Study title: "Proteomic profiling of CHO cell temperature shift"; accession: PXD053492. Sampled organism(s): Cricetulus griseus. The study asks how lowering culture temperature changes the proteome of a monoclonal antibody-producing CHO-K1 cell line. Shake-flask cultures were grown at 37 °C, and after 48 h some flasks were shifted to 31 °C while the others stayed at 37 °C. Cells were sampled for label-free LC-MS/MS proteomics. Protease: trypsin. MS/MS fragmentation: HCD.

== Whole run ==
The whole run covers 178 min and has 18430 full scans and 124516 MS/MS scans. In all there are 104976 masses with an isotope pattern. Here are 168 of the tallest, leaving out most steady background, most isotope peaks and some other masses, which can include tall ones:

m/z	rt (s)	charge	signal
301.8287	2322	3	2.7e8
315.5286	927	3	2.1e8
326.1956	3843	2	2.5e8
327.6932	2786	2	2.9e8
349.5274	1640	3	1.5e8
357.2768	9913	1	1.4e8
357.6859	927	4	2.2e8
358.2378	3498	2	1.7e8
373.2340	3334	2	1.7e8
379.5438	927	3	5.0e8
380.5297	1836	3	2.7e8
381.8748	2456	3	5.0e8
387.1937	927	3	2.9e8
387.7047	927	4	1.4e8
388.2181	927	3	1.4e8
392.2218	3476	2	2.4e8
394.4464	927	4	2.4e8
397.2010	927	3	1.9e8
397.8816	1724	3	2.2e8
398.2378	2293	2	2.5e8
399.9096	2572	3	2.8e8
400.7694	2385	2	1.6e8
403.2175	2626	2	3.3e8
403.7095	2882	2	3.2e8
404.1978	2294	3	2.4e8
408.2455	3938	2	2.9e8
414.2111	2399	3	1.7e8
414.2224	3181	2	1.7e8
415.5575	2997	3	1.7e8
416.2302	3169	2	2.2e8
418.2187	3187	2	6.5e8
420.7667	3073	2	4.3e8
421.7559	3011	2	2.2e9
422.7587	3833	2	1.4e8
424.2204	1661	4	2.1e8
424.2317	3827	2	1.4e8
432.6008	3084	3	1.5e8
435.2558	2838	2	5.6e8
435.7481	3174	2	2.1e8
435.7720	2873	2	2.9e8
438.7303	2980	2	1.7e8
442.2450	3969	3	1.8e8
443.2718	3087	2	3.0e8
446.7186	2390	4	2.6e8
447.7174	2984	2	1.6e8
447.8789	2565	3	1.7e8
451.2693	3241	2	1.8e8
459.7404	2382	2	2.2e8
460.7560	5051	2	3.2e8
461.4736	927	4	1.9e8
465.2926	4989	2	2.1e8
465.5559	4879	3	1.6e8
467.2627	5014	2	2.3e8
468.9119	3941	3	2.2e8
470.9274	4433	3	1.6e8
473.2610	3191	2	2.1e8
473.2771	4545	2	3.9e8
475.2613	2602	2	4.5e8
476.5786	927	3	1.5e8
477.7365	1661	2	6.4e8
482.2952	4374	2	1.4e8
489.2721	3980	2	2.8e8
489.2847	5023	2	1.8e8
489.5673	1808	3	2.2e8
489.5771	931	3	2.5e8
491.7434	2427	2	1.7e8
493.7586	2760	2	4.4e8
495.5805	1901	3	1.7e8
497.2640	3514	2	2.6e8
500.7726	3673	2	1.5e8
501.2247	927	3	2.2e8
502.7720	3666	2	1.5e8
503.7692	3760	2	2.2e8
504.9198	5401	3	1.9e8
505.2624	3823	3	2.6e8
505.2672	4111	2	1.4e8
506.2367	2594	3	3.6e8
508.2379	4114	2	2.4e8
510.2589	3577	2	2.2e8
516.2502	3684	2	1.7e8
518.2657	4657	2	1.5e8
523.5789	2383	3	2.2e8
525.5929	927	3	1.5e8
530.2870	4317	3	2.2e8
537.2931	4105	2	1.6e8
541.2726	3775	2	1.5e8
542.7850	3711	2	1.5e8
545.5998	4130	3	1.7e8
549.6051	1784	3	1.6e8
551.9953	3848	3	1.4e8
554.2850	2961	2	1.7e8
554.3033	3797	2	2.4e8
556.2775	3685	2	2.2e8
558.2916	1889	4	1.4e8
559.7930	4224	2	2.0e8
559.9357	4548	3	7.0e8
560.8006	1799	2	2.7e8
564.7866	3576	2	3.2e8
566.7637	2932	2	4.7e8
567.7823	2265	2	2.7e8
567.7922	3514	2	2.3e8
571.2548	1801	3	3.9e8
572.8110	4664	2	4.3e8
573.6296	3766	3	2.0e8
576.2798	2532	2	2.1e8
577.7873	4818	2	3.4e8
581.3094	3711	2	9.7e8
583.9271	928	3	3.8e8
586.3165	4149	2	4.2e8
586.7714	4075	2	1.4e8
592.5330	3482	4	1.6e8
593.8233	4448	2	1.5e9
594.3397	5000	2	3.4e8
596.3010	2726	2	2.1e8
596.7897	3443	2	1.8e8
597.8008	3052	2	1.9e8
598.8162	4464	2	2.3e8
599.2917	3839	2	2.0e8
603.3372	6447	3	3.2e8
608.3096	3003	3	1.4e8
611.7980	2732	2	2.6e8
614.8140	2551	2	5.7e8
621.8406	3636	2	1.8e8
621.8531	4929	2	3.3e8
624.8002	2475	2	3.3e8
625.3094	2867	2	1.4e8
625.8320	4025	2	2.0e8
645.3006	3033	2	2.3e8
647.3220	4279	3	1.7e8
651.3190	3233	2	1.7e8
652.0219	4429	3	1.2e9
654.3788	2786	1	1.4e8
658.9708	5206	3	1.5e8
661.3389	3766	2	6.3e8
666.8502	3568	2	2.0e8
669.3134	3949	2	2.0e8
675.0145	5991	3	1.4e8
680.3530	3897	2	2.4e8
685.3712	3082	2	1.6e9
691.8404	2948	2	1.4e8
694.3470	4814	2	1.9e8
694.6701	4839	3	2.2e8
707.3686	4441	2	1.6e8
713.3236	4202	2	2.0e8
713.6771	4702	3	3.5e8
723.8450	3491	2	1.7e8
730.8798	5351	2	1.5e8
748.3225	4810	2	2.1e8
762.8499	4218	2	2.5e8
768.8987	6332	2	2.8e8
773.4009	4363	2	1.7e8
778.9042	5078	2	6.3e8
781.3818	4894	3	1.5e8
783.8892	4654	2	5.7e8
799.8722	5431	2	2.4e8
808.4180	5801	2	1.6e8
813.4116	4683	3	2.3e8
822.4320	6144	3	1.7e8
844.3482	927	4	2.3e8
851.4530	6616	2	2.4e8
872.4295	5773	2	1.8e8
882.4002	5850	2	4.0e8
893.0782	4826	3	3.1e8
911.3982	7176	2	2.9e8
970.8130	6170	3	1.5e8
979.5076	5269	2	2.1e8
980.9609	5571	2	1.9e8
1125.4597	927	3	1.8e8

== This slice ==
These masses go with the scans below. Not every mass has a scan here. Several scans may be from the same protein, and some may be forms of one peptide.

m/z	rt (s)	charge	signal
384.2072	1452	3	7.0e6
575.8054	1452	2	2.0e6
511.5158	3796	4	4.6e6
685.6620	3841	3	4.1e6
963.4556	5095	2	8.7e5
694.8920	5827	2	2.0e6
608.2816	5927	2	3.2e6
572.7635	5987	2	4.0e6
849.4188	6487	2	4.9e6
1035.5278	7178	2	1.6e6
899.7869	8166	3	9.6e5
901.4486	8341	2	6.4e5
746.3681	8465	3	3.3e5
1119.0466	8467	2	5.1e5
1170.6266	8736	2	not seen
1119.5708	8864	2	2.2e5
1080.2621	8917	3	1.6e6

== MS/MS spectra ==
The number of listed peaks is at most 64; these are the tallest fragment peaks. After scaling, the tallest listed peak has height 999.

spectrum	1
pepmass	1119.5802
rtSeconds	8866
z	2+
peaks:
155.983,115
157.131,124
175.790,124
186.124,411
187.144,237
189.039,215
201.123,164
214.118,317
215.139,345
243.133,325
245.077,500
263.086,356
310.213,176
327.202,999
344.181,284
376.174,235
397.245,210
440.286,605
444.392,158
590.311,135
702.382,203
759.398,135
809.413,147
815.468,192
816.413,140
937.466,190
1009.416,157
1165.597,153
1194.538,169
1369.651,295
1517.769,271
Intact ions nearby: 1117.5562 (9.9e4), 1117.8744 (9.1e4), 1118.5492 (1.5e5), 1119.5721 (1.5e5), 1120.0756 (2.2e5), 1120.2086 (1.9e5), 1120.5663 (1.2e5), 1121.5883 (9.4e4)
Annotation: 263.086: y2 +ED, 376.174: y3 +I, 590.311: y5 +LT, 214.118: b2 +NV, 327.202: b3 +L, 440.286: b4 +I, 702.382: b6 +FD, 815.468: b7 +L, 245.077: y2-H2O, 1517.769: b15-H2O, 186.124: a2, 187.144: internal LT-CO, 201.123: internal SI, 215.139: internal LT, 243.133: internal IE, 344.181: internal TIE
Match: NVLIFDLGGGTFDVSILTIED
Match probability: 90%
Other contenders: none

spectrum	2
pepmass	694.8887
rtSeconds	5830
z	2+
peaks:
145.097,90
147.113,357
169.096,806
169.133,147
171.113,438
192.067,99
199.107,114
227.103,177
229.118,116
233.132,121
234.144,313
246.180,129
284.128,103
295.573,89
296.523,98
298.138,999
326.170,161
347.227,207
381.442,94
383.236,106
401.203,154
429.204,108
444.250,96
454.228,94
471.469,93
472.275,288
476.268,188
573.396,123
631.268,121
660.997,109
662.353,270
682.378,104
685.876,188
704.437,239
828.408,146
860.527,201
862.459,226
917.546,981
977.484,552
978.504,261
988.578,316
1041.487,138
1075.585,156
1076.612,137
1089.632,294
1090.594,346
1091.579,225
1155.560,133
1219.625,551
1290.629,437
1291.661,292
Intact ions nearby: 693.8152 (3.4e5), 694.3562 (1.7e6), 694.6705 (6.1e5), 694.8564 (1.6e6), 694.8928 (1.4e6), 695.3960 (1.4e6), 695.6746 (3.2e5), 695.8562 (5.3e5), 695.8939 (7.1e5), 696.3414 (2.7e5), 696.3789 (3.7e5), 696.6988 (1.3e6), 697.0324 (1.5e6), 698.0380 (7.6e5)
Annotation: 147.113: y1 +K, 573.396: y5, 704.437: y6 +M, 860.527: y8 +GV, 917.546: y9 +G, 988.578: y10 +A, 1089.632: y11 +T, 171.113: b2 +GI, 401.203: b4 +ET, 454.228: b5-H2O
Match: GIETAGGVMTVLIK
Match probability: 75%
Other contenders: GLETAGGVMTVLIK (confidence 25%)
I/L variants: identical fragment masses.

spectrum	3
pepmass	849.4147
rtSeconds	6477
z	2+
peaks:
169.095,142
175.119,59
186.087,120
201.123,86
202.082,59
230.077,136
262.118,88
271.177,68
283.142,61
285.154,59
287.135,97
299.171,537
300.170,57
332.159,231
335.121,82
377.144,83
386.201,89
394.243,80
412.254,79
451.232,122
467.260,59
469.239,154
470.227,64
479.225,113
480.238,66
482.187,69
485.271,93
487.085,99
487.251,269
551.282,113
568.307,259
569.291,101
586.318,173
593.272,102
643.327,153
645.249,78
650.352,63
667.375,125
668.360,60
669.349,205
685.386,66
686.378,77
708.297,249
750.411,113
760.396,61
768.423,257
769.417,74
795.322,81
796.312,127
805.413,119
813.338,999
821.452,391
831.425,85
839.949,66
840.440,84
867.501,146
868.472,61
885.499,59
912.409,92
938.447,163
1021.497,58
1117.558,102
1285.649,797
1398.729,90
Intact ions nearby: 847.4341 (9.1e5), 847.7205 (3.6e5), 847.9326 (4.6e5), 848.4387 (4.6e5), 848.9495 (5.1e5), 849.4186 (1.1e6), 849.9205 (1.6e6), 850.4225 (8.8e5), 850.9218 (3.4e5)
Annotation: 335.121: y3 +NDS, 482.187: y4 +F, 645.249: y5 +Y, 813.338: y7 +PA, 912.409: y8 +V, 201.123: b2 +TV, 487.251: b5 +TNA, 586.318: b6 +V, 685.386: b7 +V, 885.499: b9 +TV, 795.322: y7-H2O, 796.312: y7-NH3, 469.239: b5-H2O, 470.227: b5-NH3, 568.307: b6-H2O, 569.291: b6-NH3, 667.375: b7-H2O, 668.360: b7-NH3, 768.423: b8-H2O, 868.472: b9-NH3, 285.154: internal NAV, 287.135: internal TNA, 332.159: internal PAY, 377.144: internal FND, 386.201: internal VTNA, 479.225: internal PAYF, 593.272: internal PAYFN, 708.297: internal PAYFND
Match: TVTNAVVTVPAYFNDS
Match probability: 99%
Other contenders: none

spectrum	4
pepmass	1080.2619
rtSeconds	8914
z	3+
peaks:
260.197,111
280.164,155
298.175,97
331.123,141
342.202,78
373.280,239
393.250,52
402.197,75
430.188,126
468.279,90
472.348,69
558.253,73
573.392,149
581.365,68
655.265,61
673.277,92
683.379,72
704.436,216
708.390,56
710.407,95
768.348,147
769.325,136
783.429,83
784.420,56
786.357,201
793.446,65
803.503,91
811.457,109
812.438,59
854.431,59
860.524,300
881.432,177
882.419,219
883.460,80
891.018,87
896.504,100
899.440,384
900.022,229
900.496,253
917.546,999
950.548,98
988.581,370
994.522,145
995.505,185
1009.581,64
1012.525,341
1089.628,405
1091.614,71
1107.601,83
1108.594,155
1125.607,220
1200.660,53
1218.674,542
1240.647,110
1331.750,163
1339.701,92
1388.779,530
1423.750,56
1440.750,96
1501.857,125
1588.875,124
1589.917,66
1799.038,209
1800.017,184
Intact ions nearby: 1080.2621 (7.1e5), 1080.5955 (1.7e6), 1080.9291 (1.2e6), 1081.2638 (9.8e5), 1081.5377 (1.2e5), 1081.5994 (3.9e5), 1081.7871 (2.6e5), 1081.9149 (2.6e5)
Annotation: 260.197: y2 +IK, 373.280: y3 +L, 472.348: y4 +V, 573.392: y5 +T, 704.436: y6 +M, 803.503: y7 +V, 860.524: y8 +G, 917.546: y9 +G, 988.581: y10 +A, 1089.628: y11 +T, 1218.674: y12 +E, 1331.750: y13 +I, 1388.779: y14 +G, 1501.857: y15 +L, 1588.875: y16 +S, 1799.038: y18 +PL, 900.022: y18^2+, 950.548: y19^2+ +T, 331.123: b3 +SEN, 430.188: b4 +V, 558.253: b5 +Q, 673.277: b6 +D, 786.357: b7 +L, 899.440: b8 +L, 1012.525: b9 +L, 1125.607: b10 +L, 1240.647: b11 +D, 1339.701: b12 +V, 1440.750: b13 +T, 393.250: y7-H2O^2+, 1200.660: y12-H2O, 891.018: y18-H2O^2+, 655.265: b6-H2O, 768.348: b7-H2O, 769.325: b7-NH3, 881.432: b8-H2O, 882.419: b8-NH3, 994.522: b9-H2O, 995.505: b9-NH3, 1107.601: b10-H2O, 1108.594: b10-NH3, 402.197: a4, 280.164: internal VTP-H2O, 298.175: internal VTP, 342.202: internal DLL, 468.279: internal PLSLG, 581.365: internal PLSLGI
Match: SENVQDLLLLDVTPLSLGIETAGGVMTVLIK
Match probability: 99%
Other contenders: none

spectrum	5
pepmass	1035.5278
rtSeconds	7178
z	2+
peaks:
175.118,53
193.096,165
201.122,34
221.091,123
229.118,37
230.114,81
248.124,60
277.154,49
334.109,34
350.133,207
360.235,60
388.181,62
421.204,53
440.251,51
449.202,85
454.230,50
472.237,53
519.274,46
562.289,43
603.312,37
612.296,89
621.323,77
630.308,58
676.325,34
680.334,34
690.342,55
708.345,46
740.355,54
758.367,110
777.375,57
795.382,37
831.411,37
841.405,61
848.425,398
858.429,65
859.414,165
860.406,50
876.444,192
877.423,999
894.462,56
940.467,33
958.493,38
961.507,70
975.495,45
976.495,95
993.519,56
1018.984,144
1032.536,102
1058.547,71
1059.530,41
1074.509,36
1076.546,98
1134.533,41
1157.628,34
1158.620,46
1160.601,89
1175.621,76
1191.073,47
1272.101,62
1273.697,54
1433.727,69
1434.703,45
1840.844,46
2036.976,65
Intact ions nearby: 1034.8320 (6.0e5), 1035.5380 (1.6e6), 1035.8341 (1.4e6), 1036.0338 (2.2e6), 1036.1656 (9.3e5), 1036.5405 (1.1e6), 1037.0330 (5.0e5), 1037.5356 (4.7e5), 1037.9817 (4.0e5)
Annotation: none
Match: no peptide assigned

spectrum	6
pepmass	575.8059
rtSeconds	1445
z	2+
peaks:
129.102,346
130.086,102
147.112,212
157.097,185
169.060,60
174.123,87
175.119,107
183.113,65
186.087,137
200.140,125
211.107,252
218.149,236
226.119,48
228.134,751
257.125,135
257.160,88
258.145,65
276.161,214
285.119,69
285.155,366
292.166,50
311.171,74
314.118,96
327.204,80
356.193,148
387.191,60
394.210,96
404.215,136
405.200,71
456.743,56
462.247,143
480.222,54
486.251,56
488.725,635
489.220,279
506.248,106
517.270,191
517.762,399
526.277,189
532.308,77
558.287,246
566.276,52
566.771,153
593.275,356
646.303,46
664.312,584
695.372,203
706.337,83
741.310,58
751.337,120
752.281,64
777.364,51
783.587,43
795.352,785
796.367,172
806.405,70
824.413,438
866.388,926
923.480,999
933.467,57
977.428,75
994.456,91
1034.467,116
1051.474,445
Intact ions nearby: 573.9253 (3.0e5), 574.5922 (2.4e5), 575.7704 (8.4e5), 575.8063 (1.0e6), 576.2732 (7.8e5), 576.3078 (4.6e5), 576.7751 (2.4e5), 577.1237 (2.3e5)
Annotation: 147.112: y1 +K, 218.149: y2 +A, 404.215: y4 +GE, 532.308: y5 +K, 695.372: y6 +Y, 824.413: y7 +E, 923.480: y8 +V, 462.247: y8^2+, 526.277: y9^2+ +Q, 228.134: b2 +VQ, 327.204: b3 +V, 933.467: b8, 129.102: y1-H2O, 130.086: y1-NH3, 387.191: y4-NH3, 258.145: y5-NH3^2+, 806.405: y7-H2O, 517.270: y9-H2O^2+, 517.762: y9-NH3^2+, 211.107: b2-NH3, 200.140: a2
Match: VQVEYKGEAK
Match probability: 99%
Other contenders: none
Probable second peptide in the scan: VGQAMASTEEK/2 at m/z 575.77, with 157.097: b2, 285.155: b3, 356.193: b4, 405.200: y3, 506.248: y4, 593.275: y5, 664.312: y6, 795.352: y7, 866.388: y8, 994.456: y9, 1051.474: y10

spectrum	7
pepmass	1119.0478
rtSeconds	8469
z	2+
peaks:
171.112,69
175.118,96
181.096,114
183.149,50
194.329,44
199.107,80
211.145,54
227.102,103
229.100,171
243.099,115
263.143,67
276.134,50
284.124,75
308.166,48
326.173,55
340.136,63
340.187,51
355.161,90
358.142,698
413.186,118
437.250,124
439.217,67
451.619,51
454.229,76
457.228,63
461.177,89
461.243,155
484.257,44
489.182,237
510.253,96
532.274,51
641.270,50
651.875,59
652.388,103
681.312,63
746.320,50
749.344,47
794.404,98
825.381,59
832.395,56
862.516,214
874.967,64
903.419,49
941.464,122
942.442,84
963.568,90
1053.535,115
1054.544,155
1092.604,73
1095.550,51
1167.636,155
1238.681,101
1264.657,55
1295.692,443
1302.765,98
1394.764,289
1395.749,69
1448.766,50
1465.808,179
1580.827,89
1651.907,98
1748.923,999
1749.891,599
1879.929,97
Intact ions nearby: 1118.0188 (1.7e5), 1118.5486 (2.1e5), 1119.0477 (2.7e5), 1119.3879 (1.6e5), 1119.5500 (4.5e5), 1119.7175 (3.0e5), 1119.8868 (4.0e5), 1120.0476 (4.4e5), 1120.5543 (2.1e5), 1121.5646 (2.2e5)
Annotation: 175.118: y1 +R, 437.250: y3 +YV, 681.312: y5 +ED, 794.404: y6 +L, 941.464: y7 +F, 1054.544: y8 +L, 1167.636: y9 +L, 1238.681: y10 +A, 1295.692: y11 +G, 1394.764: y12 +V, 1465.808: y13 +A, 1580.827: y14 +D, 1748.923: y16 +PA, 874.967: y16^2+, 1879.929: y17 +M, 1053.535: y19^2+ +PE, 229.100: b2 +MP, 358.142: b3 +E, 489.182: b4 +M, 1448.766: y13-NH3, 340.136: b3-H2O, 171.112: internal AV, 199.107: internal PE-CO, 227.102: internal PE, 284.124: internal PAD, 355.161: internal PADA, 454.229: internal PADAV
Match: MPEMPADAVGALLFLEDYVR
Match probability: 99%
Other contenders: none

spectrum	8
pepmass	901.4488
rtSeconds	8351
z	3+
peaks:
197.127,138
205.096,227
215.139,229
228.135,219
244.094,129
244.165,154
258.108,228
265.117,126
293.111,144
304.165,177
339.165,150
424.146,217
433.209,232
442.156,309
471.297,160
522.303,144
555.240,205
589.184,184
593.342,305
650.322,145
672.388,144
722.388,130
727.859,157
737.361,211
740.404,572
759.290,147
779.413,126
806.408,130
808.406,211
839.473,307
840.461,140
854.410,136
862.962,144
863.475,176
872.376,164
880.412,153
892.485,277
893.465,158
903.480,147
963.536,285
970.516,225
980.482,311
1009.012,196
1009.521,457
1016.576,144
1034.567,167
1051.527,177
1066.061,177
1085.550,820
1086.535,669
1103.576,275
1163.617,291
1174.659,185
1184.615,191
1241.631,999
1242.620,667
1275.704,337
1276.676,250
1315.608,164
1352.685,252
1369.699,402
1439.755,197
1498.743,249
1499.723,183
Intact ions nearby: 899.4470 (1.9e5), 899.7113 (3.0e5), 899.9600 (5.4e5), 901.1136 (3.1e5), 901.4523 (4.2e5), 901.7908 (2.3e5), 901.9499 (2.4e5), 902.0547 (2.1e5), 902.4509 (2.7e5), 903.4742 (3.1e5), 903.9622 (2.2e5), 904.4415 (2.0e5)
Annotation: 471.297: y4, 722.388: y6 +HN, 892.485: y8 +GI, 963.536: y9 +A, 1034.567: y10 +A, 1163.617: y11 +E, 1276.676: y12 +L, 1439.755: y13 +Y, 806.408: y15^2+ +TA, 862.962: y16^2+ +I, 1009.012: y18^2+ +YE, 442.156: b4-H2O, 555.240: b5-H2O, 1009.521: y18^2+ 13C
Match: EDNTLLYEITAYLEAAGIHNPLNK
Match probability: 90%
Other contenders: none
Probable second peptide in the scan: FGVEQGVDMVFASFIR/2 at m/z 901.45, with 205.096: b2, 304.165: b3, 522.303: y4, 740.404: y6, 839.473: y7, 970.516: y8, 1241.631: y11

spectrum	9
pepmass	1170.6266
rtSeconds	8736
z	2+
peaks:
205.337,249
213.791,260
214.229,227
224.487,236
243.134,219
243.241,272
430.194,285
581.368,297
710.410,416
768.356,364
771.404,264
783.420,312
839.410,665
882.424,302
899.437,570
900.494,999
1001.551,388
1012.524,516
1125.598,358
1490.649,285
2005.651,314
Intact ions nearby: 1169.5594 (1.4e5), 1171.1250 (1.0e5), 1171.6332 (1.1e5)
Relative to scan 4, the neutral mass is about 898.53 Da lighter. Shared peaks include scan 4's b4, b8, b9 and b10. Shifted by that mass: that scan's y18 to 900.494 (y9 here).
Annotation: 900.494: y9, 1001.551: y10 +T, 430.194: b4, 899.437: b8, 1012.524: b9 +L, 1125.598: b10 +L, 768.356: b7-H2O, 882.424: b8-NH3, 243.134: internal IE
Match: SENVQDLLLLDVTPLSLGIETA
Match probability: 90%
Other contenders: none

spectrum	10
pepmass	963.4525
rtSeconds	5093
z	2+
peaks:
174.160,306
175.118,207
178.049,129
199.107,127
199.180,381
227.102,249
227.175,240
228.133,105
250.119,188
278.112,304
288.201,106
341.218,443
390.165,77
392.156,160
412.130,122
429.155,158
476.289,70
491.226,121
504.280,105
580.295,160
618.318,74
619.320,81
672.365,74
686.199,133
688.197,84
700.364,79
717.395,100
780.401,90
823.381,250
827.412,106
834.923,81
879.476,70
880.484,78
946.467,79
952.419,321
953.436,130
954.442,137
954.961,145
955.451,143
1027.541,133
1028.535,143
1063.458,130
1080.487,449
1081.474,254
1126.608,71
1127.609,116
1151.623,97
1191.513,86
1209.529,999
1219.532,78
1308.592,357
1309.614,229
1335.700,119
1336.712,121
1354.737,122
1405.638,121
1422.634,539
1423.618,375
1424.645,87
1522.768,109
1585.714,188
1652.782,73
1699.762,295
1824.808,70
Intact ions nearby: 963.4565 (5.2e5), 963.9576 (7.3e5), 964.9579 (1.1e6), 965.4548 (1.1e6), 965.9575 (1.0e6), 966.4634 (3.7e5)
Annotation: 175.118: y1 +R, 288.201: y2 +L, 823.381: y6, 952.419: y7 +E, 1080.487: y8 +Q, 1209.529: y9 +E, 1308.592: y10 +V, 1422.634: y11 +N, 1585.714: y12 +Y, 1699.762: y13 +N, 227.175: b2 +II, 341.218: b3 +N, 504.280: b4 +Y, 618.318: b5 +N, 717.395: b6 +V, 1063.458: y8-NH3, 1191.513: y9-H2O, 1405.638: y11-NH3, 700.364: b6-NH3, 199.180: a2, 954.442: prec-H2O^2+, 954.961: prec-NH3^2+, 228.133: internal IN, 250.119: internal NY-CO, 278.112: internal NY, 392.156: internal NYN, 491.226: internal NYNV
Match: IINYNVEQEC[+57.0215]NNFLR
Match probability: 90%
Other contenders: none

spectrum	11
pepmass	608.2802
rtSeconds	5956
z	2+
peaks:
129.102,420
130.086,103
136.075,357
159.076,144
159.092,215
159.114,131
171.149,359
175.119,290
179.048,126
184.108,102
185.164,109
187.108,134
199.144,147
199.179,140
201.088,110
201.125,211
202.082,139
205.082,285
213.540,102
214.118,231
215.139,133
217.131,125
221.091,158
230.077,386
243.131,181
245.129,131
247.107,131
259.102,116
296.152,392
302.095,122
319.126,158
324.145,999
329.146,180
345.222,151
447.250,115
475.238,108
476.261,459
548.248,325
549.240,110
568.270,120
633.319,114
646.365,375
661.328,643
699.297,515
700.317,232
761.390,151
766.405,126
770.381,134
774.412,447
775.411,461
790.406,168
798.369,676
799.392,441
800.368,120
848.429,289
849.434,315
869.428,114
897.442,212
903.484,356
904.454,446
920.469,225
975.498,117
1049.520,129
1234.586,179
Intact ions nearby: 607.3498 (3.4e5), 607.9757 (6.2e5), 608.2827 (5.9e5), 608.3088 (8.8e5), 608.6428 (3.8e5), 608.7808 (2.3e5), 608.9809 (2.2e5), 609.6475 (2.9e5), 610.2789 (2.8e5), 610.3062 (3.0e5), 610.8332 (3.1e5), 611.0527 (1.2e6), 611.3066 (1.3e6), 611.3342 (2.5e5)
Annotation: 205.082: y2 +DA, 319.126: y3 +N, 324.145: b2 +HW, 568.270: b4 +PF, 699.297: b5 +M, 798.369: b6 +V, 897.442: b7 +V, 302.095: y3-NH3, 296.152: a2, 770.381: a6, 329.146: internal VND, 475.238: internal PFMV, 159.092: imm. W
Match: HWPFMVVNDA
Match probability: 99%
Other contenders: none

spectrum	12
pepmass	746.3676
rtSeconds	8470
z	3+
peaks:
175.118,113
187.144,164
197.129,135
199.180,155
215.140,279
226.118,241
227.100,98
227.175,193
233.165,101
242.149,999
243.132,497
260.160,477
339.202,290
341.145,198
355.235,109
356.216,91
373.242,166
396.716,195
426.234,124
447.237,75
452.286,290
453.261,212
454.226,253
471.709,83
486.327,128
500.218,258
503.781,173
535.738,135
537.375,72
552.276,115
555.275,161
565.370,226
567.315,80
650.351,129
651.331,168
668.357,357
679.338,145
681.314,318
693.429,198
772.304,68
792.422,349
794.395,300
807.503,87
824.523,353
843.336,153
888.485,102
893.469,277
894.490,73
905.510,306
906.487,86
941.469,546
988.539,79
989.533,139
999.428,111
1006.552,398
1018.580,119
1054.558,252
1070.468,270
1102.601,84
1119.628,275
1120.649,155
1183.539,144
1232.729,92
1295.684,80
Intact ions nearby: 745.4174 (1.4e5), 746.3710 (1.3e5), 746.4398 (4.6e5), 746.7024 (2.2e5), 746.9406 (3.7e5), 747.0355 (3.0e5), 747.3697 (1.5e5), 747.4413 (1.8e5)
Same neutral mass as scan 7, at another charge and at about the same time. Shared peaks include that scan's y1, y5, y6, y7, y8 and y11.
Annotation: 175.118: y1 +R, 552.276: y4 +DYV, 681.314: y5 +E, 794.395: y6 +L, 941.469: y7 +F, 1054.558: y8 +L, 1295.684: y11 +GAL, 772.304: b7, 843.336: b8 +A, 999.428: b10 +VG, 1070.468: b11 +A, 1183.539: b12 +L
Match: MPEMPADAVGALLFLEDYVR
Match probability: 99%
Other contenders: none

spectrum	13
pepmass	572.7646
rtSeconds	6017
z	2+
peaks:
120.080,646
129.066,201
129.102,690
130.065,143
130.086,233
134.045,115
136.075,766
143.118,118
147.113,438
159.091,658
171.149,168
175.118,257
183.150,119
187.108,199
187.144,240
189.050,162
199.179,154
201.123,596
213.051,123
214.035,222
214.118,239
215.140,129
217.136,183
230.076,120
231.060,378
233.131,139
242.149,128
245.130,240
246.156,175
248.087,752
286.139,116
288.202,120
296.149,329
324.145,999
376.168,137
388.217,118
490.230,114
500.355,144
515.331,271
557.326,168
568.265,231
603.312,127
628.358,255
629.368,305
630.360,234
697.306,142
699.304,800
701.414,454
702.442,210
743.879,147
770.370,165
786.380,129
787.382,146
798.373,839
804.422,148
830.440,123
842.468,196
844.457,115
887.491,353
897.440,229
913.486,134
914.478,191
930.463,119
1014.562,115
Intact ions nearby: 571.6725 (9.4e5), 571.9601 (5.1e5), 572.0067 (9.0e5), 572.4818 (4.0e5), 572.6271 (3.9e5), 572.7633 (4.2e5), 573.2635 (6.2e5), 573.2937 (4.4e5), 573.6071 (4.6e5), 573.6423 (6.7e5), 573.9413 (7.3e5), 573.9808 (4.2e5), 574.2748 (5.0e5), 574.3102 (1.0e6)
Compared with scan 11, this peptide measures about 71.03 Da lighter. The peaks in common include that scan's b2, b4, b5, b6 and b7. Shifted by that mass: scan 11's y3 to 248.087 (y2 here).
Annotation: 134.045: y1 +D, 248.087: y2 +N, 324.145: b2 +HW, 568.265: b4 +PF, 699.304: b5 +M, 798.373: b6 +V, 897.440: b7 +V, 230.076: y2-H2O, 231.060: y2-NH3, 296.149: a2, 376.168: internal PFM, 120.080: imm. F, 159.091: imm. W
Match: HWPFMVVND
Match probability: 99%
Other contenders: none

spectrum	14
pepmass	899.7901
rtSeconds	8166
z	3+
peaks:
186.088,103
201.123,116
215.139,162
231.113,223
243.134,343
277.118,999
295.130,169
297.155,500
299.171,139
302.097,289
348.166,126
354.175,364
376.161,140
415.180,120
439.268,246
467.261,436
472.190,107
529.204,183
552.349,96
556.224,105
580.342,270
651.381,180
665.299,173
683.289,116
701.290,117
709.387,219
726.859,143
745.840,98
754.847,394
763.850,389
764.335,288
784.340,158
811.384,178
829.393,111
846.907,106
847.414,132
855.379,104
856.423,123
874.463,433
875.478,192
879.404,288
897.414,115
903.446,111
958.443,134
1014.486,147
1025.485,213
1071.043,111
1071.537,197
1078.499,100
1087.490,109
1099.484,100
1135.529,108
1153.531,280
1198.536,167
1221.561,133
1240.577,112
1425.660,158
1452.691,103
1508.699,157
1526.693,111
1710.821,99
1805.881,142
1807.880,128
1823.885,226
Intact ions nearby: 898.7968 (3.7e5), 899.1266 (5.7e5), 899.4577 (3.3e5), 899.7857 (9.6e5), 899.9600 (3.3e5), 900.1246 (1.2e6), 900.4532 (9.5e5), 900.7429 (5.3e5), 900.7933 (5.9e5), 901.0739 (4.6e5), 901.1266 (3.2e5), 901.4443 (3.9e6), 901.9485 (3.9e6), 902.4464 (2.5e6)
Annotation: 295.130: y2 +EF, 874.463: y8, 376.161: b5, 701.290: b10, 855.379: b12 +PG, 1025.485: b14 +GL, 1153.531: b15 +Q, 1240.577: b16 +S, 1425.660: b18 +GQ, 1526.693: b19 +T, 1710.821: b21 +IA, 1823.885: b22 +L, 277.118: y2-H2O, 415.180: b6-H2O, 472.190: b7-H2O, 683.289: b10-H2O, 1135.529: b15-H2O, 1508.699: b19-H2O, 1805.881: b22-H2O, 348.166: a5, 297.155: internal PAQ, 299.171: internal GLQ, 354.175: internal PAQG, 467.261: internal PAQGL, 580.342: internal PAQGLI
Match: GGGGFGGGPGPGGLQSGQTIALPAQGLIEF
Match probability: 90%
Other contenders: none

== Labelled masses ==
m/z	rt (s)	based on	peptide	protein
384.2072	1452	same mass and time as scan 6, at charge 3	VQVEYKGEAK	HSPA8
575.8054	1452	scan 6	VQVEYKGEAK	HSPA8
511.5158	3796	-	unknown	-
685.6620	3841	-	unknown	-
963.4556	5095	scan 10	IINYNVEQEC[+57.0215]NNFLR	Washc5
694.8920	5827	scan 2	GIETAGGVMTVLIK (I or L uncertain)	HSPA8
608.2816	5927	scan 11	HWPFMVVNDA	HSPA8
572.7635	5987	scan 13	HWPFMVVND	HSPA8
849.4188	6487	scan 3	TVTNAVVTVPAYFNDS	HSPA8
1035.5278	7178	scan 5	unknown	-
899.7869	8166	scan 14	GGGGFGGGPGPGGLQSGQTIALPAQGLIEF	Purine rich element binding protein B (A0A8C2L9N9)
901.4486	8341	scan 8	EDNTLLYEITAYLEAAGIHNPLNK	Washc5
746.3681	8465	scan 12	MPEMPADAVGALLFLEDYVR	Washc5
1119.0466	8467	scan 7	MPEMPADAVGALLFLEDYVR	Washc5
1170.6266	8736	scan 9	SENVQDLLLLDVTPLSLGIETA	HSPA8
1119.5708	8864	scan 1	NVLIFDLGGGTFDVSILTIED	HSPA8
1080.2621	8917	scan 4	SENVQDLLLLDVTPLSLGIETAGGVMTVLIK	HSPA8

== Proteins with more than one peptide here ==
- Scans 1, 2, 3, 4, 6, 9, 11 and 13: 8 peptides of Heat shock cognate 71 kDa protein (HSPA8, P19378). These scans cover residues 89-98, 103-112, 138-153, 194-214 and 385-415 of its 646 residues.
- Scans 7, 8, 10 and 12: 3 peptides of WASH complex subunit 5 (Washc5, A0A9J7K1W0). These scans cover residues 777-791, 1005-1028 and 1115-1134 of its 1159 residues.